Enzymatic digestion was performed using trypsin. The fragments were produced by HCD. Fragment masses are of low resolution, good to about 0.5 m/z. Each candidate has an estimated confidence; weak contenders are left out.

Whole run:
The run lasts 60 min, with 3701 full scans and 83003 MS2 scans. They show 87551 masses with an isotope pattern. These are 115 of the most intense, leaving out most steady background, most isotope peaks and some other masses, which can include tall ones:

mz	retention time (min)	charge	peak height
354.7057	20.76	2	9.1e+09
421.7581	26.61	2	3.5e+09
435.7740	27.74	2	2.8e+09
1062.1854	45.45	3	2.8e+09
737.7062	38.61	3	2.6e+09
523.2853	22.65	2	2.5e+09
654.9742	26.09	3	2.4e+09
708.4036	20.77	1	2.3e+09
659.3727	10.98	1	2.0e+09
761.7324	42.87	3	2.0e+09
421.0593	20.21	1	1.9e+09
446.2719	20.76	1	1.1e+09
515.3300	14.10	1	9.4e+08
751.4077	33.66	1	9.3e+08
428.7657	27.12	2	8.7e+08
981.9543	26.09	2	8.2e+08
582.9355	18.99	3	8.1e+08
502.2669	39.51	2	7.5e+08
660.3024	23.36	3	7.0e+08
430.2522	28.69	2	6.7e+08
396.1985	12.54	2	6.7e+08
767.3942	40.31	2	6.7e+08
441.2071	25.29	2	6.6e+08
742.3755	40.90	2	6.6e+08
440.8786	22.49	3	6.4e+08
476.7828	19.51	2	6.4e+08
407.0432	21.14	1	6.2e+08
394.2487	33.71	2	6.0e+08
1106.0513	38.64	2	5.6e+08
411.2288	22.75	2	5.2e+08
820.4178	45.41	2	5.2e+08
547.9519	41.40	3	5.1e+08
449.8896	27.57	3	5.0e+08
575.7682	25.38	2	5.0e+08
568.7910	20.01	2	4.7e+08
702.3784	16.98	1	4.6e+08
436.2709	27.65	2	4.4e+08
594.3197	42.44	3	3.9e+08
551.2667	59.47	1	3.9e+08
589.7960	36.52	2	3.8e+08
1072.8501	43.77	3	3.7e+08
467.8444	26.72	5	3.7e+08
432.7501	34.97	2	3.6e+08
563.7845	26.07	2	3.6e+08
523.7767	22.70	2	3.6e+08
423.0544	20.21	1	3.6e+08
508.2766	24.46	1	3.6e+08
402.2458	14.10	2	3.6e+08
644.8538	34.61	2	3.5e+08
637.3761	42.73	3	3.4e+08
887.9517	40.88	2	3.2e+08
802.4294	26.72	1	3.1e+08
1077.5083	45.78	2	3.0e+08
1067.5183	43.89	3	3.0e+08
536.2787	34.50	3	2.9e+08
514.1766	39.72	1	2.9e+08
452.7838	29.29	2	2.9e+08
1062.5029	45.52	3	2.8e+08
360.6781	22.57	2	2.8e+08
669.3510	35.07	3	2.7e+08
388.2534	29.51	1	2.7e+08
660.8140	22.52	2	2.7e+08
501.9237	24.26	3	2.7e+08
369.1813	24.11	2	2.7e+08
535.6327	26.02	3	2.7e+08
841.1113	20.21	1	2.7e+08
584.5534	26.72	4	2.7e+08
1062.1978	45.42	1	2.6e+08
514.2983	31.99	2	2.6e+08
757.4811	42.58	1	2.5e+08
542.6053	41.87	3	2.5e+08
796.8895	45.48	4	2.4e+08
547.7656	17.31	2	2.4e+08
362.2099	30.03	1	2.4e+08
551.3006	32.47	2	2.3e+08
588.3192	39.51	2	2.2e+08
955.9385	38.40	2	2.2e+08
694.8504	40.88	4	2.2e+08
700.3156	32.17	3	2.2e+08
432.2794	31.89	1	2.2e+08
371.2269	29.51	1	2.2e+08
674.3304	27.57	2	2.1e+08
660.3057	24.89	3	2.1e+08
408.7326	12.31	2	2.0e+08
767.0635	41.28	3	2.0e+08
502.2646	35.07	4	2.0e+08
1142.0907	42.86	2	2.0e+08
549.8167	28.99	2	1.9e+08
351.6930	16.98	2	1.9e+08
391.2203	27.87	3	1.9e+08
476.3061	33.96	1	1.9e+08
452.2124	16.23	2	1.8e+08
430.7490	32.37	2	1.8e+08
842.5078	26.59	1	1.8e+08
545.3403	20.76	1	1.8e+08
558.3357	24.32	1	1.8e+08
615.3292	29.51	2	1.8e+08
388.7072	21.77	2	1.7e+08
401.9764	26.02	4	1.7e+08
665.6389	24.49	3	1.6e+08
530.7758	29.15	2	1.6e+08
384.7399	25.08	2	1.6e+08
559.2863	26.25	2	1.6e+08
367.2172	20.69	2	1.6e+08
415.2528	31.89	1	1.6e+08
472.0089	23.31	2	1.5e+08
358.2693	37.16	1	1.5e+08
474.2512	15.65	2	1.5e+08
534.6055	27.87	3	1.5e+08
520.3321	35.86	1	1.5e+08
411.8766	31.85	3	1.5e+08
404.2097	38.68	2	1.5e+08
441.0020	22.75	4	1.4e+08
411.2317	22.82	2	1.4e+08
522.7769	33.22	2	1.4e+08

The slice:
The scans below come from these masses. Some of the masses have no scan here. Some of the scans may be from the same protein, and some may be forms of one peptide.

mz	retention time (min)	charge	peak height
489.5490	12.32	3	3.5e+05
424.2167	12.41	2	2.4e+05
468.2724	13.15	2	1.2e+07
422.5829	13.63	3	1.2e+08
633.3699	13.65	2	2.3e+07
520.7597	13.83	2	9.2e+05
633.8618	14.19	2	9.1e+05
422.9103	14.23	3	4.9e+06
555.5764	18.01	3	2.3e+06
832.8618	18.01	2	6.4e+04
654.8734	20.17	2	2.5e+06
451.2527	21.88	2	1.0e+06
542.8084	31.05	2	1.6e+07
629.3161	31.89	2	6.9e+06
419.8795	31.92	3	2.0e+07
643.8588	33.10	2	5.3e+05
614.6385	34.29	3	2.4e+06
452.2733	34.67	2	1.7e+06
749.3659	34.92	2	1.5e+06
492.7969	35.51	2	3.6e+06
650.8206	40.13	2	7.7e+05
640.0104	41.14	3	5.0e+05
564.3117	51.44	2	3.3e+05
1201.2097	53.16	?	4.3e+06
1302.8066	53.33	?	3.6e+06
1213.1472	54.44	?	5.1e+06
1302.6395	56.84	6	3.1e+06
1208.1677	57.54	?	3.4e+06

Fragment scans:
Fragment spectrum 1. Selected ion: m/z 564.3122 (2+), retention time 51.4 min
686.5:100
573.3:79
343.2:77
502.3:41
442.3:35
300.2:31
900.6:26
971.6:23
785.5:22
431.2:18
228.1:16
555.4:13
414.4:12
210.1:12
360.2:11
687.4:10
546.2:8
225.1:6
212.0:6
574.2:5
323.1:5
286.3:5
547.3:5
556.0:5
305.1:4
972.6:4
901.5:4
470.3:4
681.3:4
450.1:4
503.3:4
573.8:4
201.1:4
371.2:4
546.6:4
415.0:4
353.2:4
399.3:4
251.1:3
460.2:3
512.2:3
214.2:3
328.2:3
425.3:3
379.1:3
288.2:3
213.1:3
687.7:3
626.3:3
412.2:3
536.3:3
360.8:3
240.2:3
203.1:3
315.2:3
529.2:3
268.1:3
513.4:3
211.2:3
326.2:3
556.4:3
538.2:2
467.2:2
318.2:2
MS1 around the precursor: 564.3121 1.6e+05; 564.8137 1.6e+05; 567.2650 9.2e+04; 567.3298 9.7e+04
Ion assignments: 360.2: y3, 431.2: y4, 502.3: y5, 573.3: y6, 686.5: y7, 785.5: y8, 900.6: y9, 971.6: y10, 228.1: b2, 343.2: b3, 442.3: b4, 626.3: b6, 210.1: b2-H2O, 315.2: a3, 414.4: a4, 503.3: y5 isotope, 687.4: y7 isotope, 901.5: y9 isotope, 972.6: y10 isotope
Proposed peptide: [Carbamyl]-LADVLAAANAR
Probability: 0.85

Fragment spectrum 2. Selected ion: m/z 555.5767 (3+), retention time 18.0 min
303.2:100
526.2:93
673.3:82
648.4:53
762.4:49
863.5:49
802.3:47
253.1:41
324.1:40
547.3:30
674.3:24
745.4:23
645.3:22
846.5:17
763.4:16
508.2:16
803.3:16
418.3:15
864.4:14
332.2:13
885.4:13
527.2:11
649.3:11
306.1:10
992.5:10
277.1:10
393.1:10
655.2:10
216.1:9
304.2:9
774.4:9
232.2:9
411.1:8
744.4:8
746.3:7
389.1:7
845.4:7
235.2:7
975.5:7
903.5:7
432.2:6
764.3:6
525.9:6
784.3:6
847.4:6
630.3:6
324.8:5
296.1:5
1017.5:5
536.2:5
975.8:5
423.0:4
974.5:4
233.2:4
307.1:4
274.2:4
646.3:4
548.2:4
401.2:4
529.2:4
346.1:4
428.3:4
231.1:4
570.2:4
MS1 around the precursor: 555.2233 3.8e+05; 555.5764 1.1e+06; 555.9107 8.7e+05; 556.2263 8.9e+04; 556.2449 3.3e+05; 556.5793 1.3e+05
Ion assignments: 303.2: y2, 418.3: y3, 547.3: y4, 274.2: y4 2+, 648.4: y5, 992.5: y8, 570.2: y9 2+, 253.1: b2, 324.1: b3, 411.1: b4, 526.2: b5, 673.3: b6, 1017.5: b9, 401.2: y3-NH3, 630.3: y5-H2O, 974.5: y8-H2O, 975.5: y8-NH3, 235.2: b2-H2O, 306.1: b3-H2O, 393.1: b4-H2O, 508.2: b5-H2O, 655.2: b6-H2O, 296.1: a3, 645.3: a6, 527.2: b5 isotope, 548.2: y4 isotope, 649.3: y5 isotope, 674.3: b6 isotope
Proposed peptide: HDASDFDTQTEDKR
Probability: 0.99

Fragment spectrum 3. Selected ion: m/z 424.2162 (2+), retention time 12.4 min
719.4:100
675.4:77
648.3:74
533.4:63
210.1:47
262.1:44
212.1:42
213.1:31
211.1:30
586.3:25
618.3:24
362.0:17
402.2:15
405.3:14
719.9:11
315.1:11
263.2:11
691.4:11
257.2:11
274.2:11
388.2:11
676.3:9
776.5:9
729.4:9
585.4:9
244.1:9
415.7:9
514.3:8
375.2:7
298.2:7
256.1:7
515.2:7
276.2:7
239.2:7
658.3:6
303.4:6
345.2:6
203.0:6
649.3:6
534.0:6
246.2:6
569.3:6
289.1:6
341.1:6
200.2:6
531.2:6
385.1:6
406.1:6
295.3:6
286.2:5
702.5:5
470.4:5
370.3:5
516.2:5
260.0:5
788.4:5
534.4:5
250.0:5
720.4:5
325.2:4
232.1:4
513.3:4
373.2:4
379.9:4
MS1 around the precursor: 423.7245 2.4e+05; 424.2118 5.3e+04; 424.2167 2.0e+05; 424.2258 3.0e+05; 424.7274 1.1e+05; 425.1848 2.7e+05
Ion assignments: 262.1: y2, 375.2: y3, 533.4: y5, 648.3: y6, 719.4: y7, 200.2: b2, 315.1: b3, 586.3: b6, 244.1: y2-H2O, 702.5: y7-NH3, 298.2: b3-NH3, 569.3: b6-NH3, 649.3: y6 isotope
Proposed peptide: QADASISR
Probability: 0.98

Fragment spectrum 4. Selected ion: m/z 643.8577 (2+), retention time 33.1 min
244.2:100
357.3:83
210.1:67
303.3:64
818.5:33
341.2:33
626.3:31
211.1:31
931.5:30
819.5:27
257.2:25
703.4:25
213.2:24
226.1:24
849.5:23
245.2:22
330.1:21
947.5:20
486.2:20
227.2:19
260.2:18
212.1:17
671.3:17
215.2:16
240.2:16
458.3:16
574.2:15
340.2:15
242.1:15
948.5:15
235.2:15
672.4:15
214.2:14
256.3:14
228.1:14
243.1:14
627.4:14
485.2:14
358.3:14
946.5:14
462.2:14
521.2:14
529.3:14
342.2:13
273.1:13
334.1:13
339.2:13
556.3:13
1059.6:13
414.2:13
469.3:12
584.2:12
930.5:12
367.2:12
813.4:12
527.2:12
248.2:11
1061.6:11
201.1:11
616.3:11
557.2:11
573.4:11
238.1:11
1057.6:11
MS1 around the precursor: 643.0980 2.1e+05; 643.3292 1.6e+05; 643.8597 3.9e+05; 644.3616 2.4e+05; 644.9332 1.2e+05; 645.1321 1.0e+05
Ion assignments: 244.2: y2, 357.3: y3, 414.2: y4, 485.2: y5, 671.3: y7, 818.5: y8, 946.5: y9, 213.2: b2, 341.2: b3, 469.3: b4, 616.3: b5, 930.5: b9, 226.1: y2-H2O, 339.2: y3-H2O, 340.2: y3-NH3, 358.3: y3 isotope
Proposed peptide: LVQQFADAGIPK
Probability: 0.99

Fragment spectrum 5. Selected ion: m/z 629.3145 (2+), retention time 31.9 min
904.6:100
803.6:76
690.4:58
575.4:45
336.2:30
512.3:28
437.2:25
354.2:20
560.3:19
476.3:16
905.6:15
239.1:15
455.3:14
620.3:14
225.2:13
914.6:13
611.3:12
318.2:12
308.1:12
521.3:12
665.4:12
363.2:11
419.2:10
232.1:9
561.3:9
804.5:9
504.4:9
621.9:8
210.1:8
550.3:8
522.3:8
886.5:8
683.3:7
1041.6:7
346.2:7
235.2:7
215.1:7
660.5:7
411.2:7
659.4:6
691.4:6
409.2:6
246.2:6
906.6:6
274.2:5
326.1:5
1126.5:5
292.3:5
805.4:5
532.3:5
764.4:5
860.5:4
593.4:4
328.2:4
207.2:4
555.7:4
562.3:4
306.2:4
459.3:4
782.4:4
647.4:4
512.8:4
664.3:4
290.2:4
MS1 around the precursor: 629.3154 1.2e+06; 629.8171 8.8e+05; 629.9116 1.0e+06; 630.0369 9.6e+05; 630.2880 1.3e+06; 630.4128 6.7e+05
Ion assignments: 232.1: y2, 363.2: y3, 476.3: y4, 575.4: y5, 690.4: y6, 803.6: y7, 904.6: y8, 1041.6: y9, 521.3: y9 2+, 354.2: b3, 455.3: b4, 683.3: b6, 782.4: b7, 215.1: y2-NH3, 346.2: y3-NH3, 459.3: y4-NH3, 886.5: y8-H2O, 512.3: y9-H2O 2+, 336.2: b3-H2O, 437.2: b4-H2O, 550.3: b5-H2O, 665.4: b6-H2O, 764.4: b7-H2O, 326.1: a3, 620.3: parent-H2O 2+, 691.4: y6 isotope, 804.5: y7 isotope, 905.6: y8 isotope
Proposed peptide: ESHTIDVLMGR
Probability: 0.99

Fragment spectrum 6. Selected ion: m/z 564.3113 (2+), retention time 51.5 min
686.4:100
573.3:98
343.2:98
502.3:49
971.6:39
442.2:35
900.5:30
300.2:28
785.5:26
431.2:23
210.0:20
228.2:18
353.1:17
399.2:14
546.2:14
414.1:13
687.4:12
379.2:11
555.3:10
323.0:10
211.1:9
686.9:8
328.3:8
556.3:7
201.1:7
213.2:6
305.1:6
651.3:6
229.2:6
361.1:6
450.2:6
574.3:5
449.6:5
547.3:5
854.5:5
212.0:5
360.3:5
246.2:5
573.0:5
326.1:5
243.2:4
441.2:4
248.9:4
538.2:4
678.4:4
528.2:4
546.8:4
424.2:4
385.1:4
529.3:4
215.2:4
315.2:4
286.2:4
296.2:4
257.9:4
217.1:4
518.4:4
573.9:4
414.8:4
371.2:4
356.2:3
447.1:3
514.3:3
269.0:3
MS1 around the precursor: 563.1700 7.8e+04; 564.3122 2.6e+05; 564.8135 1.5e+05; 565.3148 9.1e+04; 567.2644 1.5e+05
Same precursor as scan 1 and at about the same time. Shared peaks include that scan's y3, y4, y5, y6, y7, y8, y9 and y10.
Ion assignments: 246.2: y2, 360.3: y3, 431.2: y4, 502.3: y5, 573.3: y6, 686.4: y7, 785.5: y8, 900.5: y9, 971.6: y10, 228.2: b2, 343.2: b3, 442.2: b4, 210.0: b2-H2O, 424.2: b4-H2O, 315.2: a3, 414.1: y4-NH3 or a4
Proposed peptide: [Carbamyl]-LADVLAAANAR
Probability: 0.85

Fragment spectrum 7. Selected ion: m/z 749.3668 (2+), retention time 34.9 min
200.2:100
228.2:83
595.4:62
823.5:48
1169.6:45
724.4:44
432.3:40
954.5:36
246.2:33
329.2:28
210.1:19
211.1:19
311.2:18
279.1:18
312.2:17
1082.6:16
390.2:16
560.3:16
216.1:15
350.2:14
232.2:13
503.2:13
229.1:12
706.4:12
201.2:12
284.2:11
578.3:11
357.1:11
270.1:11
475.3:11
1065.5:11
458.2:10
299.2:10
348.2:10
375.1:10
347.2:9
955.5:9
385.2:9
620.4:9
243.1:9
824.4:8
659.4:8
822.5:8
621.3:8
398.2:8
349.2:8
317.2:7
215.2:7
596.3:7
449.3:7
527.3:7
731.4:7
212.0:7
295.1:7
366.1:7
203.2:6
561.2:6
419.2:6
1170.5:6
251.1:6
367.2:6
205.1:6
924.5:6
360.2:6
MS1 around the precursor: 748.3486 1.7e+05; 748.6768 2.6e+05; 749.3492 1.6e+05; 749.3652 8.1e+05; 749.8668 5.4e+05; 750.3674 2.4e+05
Ion assignments: 246.2: y2, 432.3: y4, 595.4: y5, 724.4: y6, 823.5: y7, 954.5: y8, 1082.6: y9, 1169.6: y10, 228.2: b2, 329.2: b3, 578.3: y5-NH3, 706.4: y6-H2O, 1065.5: y9-NH3, 210.1: b2-H2O, 311.2: b3-H2O, 398.2: b4-H2O, 527.3: b5-NH3, 200.2: a2, 596.3: y5 isotope, 824.4: y7 isotope, 955.5: y8 isotope, 1170.5: y10 isotope
Proposed peptide: NLTSQMVEYGQ[Deamidated]VK
Probability: 0.98

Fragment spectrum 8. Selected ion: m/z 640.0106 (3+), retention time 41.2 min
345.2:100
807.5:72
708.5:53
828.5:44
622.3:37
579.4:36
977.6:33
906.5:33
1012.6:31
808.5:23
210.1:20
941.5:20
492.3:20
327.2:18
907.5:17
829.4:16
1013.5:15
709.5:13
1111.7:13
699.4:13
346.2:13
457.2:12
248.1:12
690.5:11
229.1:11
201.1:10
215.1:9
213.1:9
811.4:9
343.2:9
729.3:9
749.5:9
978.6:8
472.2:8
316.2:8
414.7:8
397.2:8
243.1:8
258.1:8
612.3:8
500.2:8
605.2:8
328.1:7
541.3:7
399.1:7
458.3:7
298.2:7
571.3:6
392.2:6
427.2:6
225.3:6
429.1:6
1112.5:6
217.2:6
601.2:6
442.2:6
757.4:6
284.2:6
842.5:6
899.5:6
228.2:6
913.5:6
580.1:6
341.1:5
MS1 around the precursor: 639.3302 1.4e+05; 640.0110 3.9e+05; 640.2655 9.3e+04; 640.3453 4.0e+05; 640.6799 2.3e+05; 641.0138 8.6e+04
Ion assignments: 248.1: y2, 345.2: y3, 492.3: y4, 579.4: y5, 708.5: y6, 807.5: y7, 906.5: y8, 977.6: y9, 258.1: b4 2+, 699.4: b6, 828.5: b7, 414.7: b7 2+, 941.5: b8, 1012.6: b9, 1111.7: b10, 327.2: y3-H2O, 811.4: b7-NH3, 243.1: a2, 709.5: y6 isotope, 808.5: y7 isotope, 829.4: b7 isotope, 907.5: y8 isotope, 978.6: y9 isotope, 1013.5: b9 isotope
Proposed peptide: [Carbamyl]-VKEDLAELAVVESFPTK
Probability: 0.55

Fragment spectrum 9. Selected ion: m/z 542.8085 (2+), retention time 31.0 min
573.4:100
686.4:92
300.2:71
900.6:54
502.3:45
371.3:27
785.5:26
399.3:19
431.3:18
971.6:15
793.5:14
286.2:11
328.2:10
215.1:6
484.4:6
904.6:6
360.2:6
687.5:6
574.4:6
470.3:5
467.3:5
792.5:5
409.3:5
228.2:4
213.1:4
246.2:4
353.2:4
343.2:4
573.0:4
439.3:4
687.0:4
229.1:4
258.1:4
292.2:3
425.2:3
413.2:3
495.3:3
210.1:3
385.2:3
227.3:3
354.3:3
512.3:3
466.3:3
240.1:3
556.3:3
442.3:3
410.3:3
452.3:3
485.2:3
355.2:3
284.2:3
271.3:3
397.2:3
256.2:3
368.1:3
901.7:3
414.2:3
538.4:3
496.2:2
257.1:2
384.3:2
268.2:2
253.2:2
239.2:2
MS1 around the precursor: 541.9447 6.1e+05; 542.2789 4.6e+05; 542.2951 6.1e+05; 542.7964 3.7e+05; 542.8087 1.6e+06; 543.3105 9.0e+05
Against scan 6, this peptide measures about 43.01 Da lighter. Shared peaks include scan 6's y3, y4, y5, y6, y7, y8, y9 and y10. Shifted by that mass: scan 6's b3 to 300.2, b4 to 399.3.
Ion assignments: 246.2: y2, 360.2: y3, 431.3: y4, 502.3: y5, 573.4: y6, 686.4: y7, 785.5: y8, 900.6: y9, 971.6: y10, 300.2: b3, 399.3: b4, 512.3: b5, 228.2: y2-H2O, 343.2: y3-NH3, 556.3: y6-NH3, 371.3: a4, 574.4: y6 isotope, 901.7: y9 isotope
Proposed peptide: LADVLAAANAR
Probability: 0.99

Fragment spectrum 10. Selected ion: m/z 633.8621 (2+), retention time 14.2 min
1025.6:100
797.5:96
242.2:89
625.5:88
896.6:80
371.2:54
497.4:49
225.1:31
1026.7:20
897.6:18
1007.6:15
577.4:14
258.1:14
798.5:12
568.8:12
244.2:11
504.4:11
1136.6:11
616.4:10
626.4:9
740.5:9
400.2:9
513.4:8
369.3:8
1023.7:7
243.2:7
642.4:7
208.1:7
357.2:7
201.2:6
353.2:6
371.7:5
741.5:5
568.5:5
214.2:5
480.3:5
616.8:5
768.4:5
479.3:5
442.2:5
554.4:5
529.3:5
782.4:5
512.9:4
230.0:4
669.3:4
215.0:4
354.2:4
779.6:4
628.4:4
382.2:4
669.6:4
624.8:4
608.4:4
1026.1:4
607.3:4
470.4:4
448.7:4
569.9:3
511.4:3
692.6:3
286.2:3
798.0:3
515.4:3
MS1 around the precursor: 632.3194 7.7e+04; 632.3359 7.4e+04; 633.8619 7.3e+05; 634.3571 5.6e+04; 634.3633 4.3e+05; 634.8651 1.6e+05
Ion assignments: 244.2: y2, 400.2: y3, 497.4: y4, 625.5: y5, 740.5: y6, 797.5: y7, 896.6: y8, 1025.6: y9, 513.4: y9 2+, 577.4: y10 2+, 242.2: b2, 371.2: b3, 470.4: b4, 642.4: b6, 1023.7: b9, 382.2: y3-H2O, 479.3: y4-H2O, 480.3: y4-NH3, 608.4: y5-NH3, 1007.6: y9-H2O, 504.4: y9-H2O 2+, 1136.6: y10-NH3, 225.1: b2-NH3, 353.2: b3-H2O, 214.2: a2, 626.4: y5 isotope, 741.5: y6 isotope, 897.6: y8 isotope
Proposed peptide: LQQ[Deamidated]VGDKPRPK
Probability: 0.99

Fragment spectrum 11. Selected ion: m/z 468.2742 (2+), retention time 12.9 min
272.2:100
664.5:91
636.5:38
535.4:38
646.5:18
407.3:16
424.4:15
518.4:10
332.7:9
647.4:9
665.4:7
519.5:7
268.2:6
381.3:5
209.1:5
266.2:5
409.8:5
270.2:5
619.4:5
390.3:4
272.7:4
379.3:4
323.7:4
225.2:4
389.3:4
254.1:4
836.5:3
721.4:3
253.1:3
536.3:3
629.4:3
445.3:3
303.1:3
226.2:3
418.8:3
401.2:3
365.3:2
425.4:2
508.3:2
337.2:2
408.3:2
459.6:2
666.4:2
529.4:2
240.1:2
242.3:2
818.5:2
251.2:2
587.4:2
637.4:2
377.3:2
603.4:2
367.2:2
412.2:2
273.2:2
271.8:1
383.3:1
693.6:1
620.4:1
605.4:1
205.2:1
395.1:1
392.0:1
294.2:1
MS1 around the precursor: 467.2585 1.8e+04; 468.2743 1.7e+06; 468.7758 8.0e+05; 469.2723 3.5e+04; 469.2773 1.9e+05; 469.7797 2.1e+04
Ion assignments: 272.2: y3, 401.2: y4, 529.4: y5, 270.2: b2, 407.3: b3, 535.4: b4, 664.5: b5, 332.7: b5 2+, 818.5: b7, 253.1: b2-NH3, 389.3: b3-H2O, 518.4: b4-NH3, 646.5: b5-H2O, 242.3: a2, 379.3: a3, 636.5: a5, 408.3: b3 isotope, 536.3: b4 isotope, 665.4: b5 isotope
Proposed peptide: RLHKEPGV
Probability: 0.99

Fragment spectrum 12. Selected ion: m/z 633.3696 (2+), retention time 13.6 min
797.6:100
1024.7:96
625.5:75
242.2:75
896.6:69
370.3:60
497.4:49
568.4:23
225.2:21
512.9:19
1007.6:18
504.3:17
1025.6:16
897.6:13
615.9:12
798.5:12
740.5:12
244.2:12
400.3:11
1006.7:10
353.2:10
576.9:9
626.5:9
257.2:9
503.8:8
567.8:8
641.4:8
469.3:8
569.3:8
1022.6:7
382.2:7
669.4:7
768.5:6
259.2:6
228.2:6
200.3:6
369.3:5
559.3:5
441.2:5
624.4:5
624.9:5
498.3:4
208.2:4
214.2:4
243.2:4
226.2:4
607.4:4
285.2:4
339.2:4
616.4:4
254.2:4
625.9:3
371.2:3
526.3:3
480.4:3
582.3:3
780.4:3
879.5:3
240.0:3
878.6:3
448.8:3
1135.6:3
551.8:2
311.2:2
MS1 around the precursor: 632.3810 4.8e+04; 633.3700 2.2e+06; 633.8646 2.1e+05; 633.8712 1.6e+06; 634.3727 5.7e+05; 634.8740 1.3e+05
Against scan 10, this peptide measures about 0.99 Da lighter. Recurring here: scan 10's b2, y2, y3, y4, y5, y6, y7 and y8.
Ion assignments: 244.2: y2, 400.3: y3, 497.4: y4, 625.5: y5, 740.5: y6, 797.6: y7, 896.6: y8, 448.8: y8 2+, 1024.7: y9, 512.9: y9 2+, 576.9: y10 2+, 242.2: b2, 370.3: b3, 469.3: b4, 526.3: b5, 641.4: b6, 1022.6: b9, 382.2: y3-H2O, 480.4: y4-NH3, 780.4: y7-NH3, 878.6: y8-H2O, 879.5: y8-NH3, 1006.7: y9-H2O, 1007.6: y9-NH3, 1135.6: y10-NH3, 225.2: b2-NH3, 353.2: b3-NH3, 214.2: a2, 441.2: a4, 371.2: b3 isotope, 498.3: y4 isotope, 798.5: y7 isotope, 897.6: y8 isotope, 1025.6: y9 isotope
Proposed peptide: LQQVGDKPRPK
Probability: 0.99

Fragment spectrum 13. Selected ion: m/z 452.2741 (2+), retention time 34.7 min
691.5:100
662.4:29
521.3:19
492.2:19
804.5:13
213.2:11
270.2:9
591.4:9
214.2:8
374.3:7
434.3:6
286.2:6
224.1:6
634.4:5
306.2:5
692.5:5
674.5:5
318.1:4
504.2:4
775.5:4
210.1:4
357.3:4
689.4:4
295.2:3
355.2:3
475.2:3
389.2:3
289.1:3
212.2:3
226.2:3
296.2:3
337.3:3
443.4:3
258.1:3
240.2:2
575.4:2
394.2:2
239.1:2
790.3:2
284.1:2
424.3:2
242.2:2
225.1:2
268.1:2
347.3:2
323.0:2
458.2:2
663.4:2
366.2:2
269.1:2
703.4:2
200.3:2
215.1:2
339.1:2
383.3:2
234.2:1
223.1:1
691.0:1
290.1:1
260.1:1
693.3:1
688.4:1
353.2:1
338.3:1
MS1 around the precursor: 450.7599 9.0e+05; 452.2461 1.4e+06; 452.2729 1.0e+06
Ion assignments: 374.3: y3, 521.3: y4, 634.4: y5, 691.5: y6, 804.5: y7, 213.2: b2, 270.2: b3, 286.2: y2-NH3, 357.3: y3-NH3, 504.2: y4-NH3, 674.5: y6-NH3, 443.4: parent-H2O 2+, 692.5: y6 isotope
Proposed peptide: VIGLFAQR
Probability: 0.98

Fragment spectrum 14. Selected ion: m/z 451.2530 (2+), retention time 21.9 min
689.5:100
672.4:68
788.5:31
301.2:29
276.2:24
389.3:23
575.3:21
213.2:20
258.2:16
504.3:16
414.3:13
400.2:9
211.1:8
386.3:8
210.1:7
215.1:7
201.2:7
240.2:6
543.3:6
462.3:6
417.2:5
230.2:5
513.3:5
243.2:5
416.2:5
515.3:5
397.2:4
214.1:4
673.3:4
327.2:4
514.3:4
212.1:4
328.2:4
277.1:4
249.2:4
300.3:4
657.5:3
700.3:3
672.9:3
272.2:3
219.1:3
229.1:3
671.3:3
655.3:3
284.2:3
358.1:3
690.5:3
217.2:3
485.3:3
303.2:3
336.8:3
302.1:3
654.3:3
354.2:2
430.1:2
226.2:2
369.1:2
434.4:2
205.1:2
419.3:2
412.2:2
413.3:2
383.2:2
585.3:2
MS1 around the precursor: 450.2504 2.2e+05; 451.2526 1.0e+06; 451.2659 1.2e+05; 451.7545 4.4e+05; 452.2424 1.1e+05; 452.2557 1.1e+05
Ion assignments: 276.2: y2, 389.3: y3, 504.3: y4, 575.3: y5, 689.5: y6, 788.5: y7, 213.2: b2, 327.2: b3, 513.3: b5, 258.2: y2-H2O, 672.4: y6-NH3, 690.5: y6 isotope
Proposed peptide: LVNADLEK
Probability: 0.99

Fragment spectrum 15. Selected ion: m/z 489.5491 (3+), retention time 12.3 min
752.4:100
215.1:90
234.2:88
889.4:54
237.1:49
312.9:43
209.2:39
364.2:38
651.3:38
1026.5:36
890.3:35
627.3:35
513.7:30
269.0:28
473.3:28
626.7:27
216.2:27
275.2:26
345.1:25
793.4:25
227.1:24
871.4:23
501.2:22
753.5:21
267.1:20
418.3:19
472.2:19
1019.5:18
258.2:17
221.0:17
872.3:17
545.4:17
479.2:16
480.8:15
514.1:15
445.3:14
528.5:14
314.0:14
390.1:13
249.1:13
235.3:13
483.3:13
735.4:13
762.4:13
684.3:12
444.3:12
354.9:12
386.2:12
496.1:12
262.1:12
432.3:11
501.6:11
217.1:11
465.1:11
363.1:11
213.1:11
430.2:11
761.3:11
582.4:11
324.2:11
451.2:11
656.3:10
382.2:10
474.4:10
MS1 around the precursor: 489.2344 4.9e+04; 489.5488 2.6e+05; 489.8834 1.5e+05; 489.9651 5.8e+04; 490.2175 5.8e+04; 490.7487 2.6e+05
Ion assignments: 234.2: y2, 651.3: y5, 752.4: y6, 889.4: y7, 445.3: y7 2+, 1026.5: y8, 513.7: y8 2+, 684.3: y11 2+, 215.1: b2, 473.3: y4-H2O, 474.4: y4-H2O isotope, 753.5: y6 isotope, 890.3: y7 isotope
Proposed peptide: VDPEHHTC[Carbamidomethyl]QESK
Probability: 0.99

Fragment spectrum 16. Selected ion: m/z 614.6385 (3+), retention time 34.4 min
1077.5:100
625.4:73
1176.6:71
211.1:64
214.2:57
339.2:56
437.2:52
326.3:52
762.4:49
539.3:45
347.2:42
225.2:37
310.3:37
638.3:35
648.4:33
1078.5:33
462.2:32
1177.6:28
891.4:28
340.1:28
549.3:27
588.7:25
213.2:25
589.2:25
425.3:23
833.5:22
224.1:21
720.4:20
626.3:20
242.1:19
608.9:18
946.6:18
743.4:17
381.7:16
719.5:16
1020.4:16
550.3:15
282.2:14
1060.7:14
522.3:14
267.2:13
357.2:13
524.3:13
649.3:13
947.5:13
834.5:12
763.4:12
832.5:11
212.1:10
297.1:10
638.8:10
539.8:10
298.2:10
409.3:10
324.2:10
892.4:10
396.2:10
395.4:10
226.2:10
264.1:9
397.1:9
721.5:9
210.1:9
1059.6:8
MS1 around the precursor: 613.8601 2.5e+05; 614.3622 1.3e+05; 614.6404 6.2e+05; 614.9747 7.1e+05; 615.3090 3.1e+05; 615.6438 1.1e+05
Ion assignments: 347.2: y3, 462.2: y4, 625.4: y5, 762.4: y6, 381.7: y6 2+, 891.4: y7, 1020.4: y8, 1077.5: y9, 539.3: y9 2+, 1176.6: y10, 588.7: y10 2+, 638.3: y11 2+, 743.4: y13 2+, 242.1: b2, 357.2: b3, 224.1: b2-H2O, 225.2: b2-NH3, 339.2: b3-H2O, 437.2: b4-NH3, 549.3: b5-H2O, 648.4: b6-H2O, 214.2: a2, 608.9: parent-H2O 3+, 626.3: y5 isotope, 763.4: y6 isotope, 892.4: y7 isotope, 1078.5: y9 isotope, 1177.6: y10 isotope
Proposed peptide: QLDPLVVGQ[Deamidated]EHYDTAR
Probability: 0.98

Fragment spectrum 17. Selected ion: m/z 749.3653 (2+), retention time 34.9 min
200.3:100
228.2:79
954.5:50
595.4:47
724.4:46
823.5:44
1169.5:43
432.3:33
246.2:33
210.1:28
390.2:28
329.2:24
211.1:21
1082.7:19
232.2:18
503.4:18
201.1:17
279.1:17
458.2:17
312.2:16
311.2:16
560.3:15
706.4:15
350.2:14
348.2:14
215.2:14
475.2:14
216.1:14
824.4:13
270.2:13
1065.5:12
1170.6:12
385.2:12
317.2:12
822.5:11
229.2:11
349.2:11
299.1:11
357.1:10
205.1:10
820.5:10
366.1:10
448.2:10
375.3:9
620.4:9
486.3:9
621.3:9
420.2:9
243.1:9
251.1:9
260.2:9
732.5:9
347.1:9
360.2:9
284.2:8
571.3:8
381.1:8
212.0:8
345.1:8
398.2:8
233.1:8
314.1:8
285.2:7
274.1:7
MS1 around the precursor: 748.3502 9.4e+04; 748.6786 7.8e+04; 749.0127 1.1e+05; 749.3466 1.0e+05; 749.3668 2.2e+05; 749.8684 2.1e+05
The same precursor as scan 7 and at about the same time. The peaks in common include scan 7's y2, y4, y5, y6, y7, y8, y9 and y10.
Ion assignments: 246.2: y2, 375.3: y3, 432.3: y4, 595.4: y5, 724.4: y6, 823.5: y7, 954.5: y8, 1082.7: y9, 1169.5: y10, 228.2: b2, 329.2: b3, 706.4: y6-H2O, 210.1: b2-H2O, 311.2: b3-H2O, 312.2: b3-NH3, 398.2: b4-H2O, 200.3: a2, 824.4: y7 isotope, 1170.6: y10 isotope
Proposed peptide: NLTSQMVEYGQ[Deamidated]VK
Probability: 0.98

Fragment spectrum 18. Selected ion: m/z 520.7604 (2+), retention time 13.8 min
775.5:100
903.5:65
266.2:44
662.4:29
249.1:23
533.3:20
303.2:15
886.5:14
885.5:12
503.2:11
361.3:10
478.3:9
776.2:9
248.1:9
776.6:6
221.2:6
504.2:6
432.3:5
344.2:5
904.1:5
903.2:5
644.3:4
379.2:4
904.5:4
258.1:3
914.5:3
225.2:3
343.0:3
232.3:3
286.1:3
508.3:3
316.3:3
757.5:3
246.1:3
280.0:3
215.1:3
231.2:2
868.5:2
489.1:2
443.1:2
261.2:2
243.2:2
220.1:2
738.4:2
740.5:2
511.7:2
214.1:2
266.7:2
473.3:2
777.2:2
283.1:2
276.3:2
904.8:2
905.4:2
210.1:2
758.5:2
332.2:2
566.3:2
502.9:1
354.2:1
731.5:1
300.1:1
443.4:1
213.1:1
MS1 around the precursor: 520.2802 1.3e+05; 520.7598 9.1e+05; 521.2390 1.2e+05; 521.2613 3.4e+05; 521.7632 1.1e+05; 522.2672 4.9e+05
Ion assignments: 232.3: y2, 303.2: y3, 432.3: y4, 533.3: y5, 662.4: y6, 775.5: y7, 903.5: y8, 266.2: b2, 379.2: b3, 508.3: b4, 738.4: b6, 215.1: y2-NH3, 286.1: y3-NH3, 644.3: y6-H2O, 757.5: y7-H2O, 885.5: y8-H2O, 886.5: y8-NH3, 248.1: b2-H2O, 249.1: b2-NH3, 361.3: b3-H2O
Proposed peptide: HQLETEAGR
Probability: 0.99

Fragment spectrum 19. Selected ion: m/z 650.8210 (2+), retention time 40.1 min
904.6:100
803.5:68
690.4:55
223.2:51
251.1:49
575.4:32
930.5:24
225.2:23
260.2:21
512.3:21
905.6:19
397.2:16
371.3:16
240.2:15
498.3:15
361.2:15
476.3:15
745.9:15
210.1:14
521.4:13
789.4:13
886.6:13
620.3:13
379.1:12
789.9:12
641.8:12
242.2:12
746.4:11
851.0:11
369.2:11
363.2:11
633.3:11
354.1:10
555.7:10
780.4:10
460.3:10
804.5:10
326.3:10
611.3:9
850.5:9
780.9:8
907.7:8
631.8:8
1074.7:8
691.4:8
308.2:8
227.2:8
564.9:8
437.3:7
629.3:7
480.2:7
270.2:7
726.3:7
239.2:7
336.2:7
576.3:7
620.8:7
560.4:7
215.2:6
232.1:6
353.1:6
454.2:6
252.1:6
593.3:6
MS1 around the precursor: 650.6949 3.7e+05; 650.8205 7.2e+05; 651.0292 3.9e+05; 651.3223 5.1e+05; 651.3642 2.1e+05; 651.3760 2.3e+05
Compared with scan 5, the neutral mass is about 43.01 Da heavier. The peaks in common include scan 5's y3, y4, y5, y6, y7, y8 and y9 2+. Shifted by that mass: that scan's b3 to 397.2, b4 to 498.3, b6 to 726.3.
Ion assignments: 363.2: y3, 476.3: y4, 575.4: y5, 690.4: y6, 803.5: y7, 904.6: y8, 521.4: y9 2+, 564.9: y10 2+, 260.2: b2, 397.2: b3, 498.3: b4, 611.3: b5, 726.3: b6, 215.2: y2-NH3, 886.6: y8-H2O, 242.2: b2-H2O, 379.1: b3-H2O, 480.2: b4-H2O, 593.3: b5-H2O, 369.2: a3, 641.8: parent-H2O 2+, 576.3: y5 isotope, 691.4: y6 isotope, 804.5: y7 isotope, 905.6: y8 isotope
Proposed peptide: [Carbamyl]-ESHTIDVLMGR
Probability: 0.90

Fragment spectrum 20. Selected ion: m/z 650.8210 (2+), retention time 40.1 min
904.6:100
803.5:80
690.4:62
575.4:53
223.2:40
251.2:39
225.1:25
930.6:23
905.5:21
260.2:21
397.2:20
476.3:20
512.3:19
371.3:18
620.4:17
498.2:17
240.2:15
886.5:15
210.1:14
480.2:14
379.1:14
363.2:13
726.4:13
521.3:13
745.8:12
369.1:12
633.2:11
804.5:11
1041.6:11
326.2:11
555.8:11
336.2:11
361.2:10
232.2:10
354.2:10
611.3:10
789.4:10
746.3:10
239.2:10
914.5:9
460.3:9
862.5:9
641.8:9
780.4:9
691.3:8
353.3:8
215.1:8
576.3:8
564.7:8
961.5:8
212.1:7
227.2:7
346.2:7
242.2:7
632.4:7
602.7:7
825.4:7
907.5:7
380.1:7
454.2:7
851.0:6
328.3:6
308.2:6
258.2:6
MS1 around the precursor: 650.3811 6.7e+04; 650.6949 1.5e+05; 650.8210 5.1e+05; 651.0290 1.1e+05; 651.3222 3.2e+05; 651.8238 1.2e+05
The same precursor as scan 19 and at about the same time. The peaks in common include scan 19's b5, b6, y3, y4, y5, y6, y7 and y8.
Ion assignments: 363.2: y3, 476.3: y4, 575.4: y5, 690.4: y6, 803.5: y7, 904.6: y8, 1041.6: y9, 260.2: b2, 397.2: b3, 498.2: b4, 611.3: b5, 726.4: b6, 825.4: b7, 215.1: y2-NH3, 346.2: y3-NH3, 886.5: y8-H2O, 242.2: b2-H2O, 379.1: b3-H2O, 480.2: b4-H2O, 369.1: a3, 232.2: y2 or a2, 641.8: parent-H2O 2+, 576.3: y5 isotope, 691.3: y6 isotope, 804.5: y7 isotope, 905.5: y8 isotope
Proposed peptide: [Carbamyl]-ESHTIDVLMGR
Probability: 0.90

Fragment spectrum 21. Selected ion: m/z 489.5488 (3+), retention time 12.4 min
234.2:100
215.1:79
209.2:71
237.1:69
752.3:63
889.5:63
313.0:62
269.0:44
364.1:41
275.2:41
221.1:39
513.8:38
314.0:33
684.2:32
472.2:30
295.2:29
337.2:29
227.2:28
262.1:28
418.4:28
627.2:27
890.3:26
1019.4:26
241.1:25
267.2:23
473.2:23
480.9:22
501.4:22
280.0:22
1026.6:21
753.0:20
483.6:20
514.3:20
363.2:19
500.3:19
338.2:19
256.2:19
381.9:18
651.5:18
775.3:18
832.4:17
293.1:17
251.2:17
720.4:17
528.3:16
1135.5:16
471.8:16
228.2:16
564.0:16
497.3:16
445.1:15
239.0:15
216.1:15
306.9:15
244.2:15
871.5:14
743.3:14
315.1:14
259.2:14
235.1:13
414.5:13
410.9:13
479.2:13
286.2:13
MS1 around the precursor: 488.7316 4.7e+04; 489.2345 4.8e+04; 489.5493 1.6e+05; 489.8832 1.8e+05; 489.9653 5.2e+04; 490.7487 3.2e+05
The same precursor as scan 15 and at about the same time. The peaks in common include scan 15's b2, y2, y5, y6, y7, y8, y8 2+ and y11 2+.
Ion assignments: 234.2: y2, 363.2: y3, 651.5: y5, 752.3: y6, 889.5: y7, 1026.6: y8, 513.8: y8 2+, 627.2: y10 2+, 418.4: y10 3+, 684.2: y11 2+, 215.1: b2, 483.6: parent-H2O 3+
Proposed peptide: VDPEHHTC[Carbamidomethyl]QESK
Probability: 0.99

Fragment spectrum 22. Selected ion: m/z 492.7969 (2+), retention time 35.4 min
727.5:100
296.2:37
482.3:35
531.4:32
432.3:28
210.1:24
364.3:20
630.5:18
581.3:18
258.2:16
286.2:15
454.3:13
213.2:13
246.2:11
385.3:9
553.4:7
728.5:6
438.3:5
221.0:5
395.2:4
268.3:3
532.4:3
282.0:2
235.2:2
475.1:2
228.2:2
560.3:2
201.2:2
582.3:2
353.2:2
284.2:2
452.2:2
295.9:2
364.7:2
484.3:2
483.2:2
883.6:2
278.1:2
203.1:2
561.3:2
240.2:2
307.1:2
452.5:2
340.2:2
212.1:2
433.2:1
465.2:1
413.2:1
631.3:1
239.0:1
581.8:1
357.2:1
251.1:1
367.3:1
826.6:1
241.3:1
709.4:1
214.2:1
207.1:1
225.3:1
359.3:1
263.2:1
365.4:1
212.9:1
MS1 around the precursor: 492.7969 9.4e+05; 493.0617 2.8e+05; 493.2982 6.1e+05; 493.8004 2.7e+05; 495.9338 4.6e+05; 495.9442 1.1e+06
Ion assignments: 246.2: y2, 432.3: y3, 531.4: y4, 630.5: y5, 727.5: y6, 364.3: y6 2+, 258.2: b3, 454.3: b5, 553.4: b6, 228.2: y2-H2O, 433.2: y3 isotope, 532.4: y4 isotope, 631.3: y5 isotope, 728.5: y6 isotope
Proposed peptide: TGVPVVWVK
Probability: 0.99

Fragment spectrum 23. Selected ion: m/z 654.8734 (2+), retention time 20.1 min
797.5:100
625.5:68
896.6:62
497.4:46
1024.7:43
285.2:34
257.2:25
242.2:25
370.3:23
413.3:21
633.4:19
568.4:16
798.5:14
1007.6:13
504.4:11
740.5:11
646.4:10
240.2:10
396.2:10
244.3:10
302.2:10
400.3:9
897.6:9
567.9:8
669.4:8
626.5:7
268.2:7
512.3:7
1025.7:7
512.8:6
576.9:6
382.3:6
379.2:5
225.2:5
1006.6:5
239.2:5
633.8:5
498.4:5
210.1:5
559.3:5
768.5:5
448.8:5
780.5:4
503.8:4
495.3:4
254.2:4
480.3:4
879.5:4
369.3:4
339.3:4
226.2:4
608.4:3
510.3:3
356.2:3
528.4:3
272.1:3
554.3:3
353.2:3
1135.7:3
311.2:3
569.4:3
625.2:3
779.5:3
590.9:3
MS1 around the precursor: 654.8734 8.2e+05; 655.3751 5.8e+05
Relative to scan 12, the neutral mass is about 43.01 Da heavier. Recurring here: scan 12's y3, y4, y5, y6, y7, y8, y9 and y10 2+. Shifted by that mass: scan 12's b2 to 285.2, b3 to 413.3, b4 to 512.3, b5 to 569.4.
Ion assignments: 244.3: y2, 400.3: y3, 497.4: y4, 625.5: y5, 740.5: y6, 797.5: y7, 896.6: y8, 1024.7: y9, 576.9: y10 2+, 285.2: b2, 413.3: b3, 512.3: b4, 569.4: b5, 382.3: y3-H2O, 480.3: y4-NH3, 608.4: y5-NH3, 779.5: y7-H2O, 780.5: y7-NH3, 879.5: y8-NH3, 1006.6: y9-H2O, 1007.6: y9-NH3, 1135.7: y10-NH3, 567.9: y10-H2O 2+, 268.2: b2-NH3, 396.2: b3-NH3, 495.3: b4-NH3, 257.2: a2, 498.4: y4 isotope, 626.5: y5 isotope, 798.5: y7 isotope, 897.6: y8 isotope, 1025.7: y9 isotope
Proposed peptide: [Carbamyl]-LQQVGDKPRPK
Probability: 0.70

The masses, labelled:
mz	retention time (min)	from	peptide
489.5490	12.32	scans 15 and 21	VDPEHHTC[Carbamidomethyl]QESK
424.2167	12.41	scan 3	QADASISR
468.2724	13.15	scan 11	RLHKEPGV
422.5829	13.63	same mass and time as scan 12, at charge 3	LQQVGDKPRPK
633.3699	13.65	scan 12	LQQVGDKPRPK
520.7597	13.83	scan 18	HQLETEAGR
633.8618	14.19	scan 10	LQQ[Deamidated]VGDKPRPK
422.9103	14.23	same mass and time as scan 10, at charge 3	LQQ[Deamidated]VGDKPRPK
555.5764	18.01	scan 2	HDASDFDTQTEDKR
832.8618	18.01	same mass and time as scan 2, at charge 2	HDASDFDTQTEDKR
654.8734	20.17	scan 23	[Carbamyl]-LQQVGDKPRPK (uncertain)
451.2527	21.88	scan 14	LVNADLEK
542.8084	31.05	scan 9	LADVLAAANAR
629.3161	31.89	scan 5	ESHTIDVLMGR
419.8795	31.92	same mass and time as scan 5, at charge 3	ESHTIDVLMGR
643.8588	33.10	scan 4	LVQQFADAGIPK
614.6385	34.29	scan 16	QLDPLVVGQ[Deamidated]EHYDTAR
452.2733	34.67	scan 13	VIGLFAQR
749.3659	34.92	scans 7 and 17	NLTSQMVEYGQ[Deamidated]VK
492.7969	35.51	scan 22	TGVPVVWVK
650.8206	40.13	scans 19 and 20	[Carbamyl]-ESHTIDVLMGR
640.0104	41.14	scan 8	[Carbamyl]-VKEDLAELAVVESFPTK (uncertain)
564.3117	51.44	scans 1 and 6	[Carbamyl]-LADVLAAANAR
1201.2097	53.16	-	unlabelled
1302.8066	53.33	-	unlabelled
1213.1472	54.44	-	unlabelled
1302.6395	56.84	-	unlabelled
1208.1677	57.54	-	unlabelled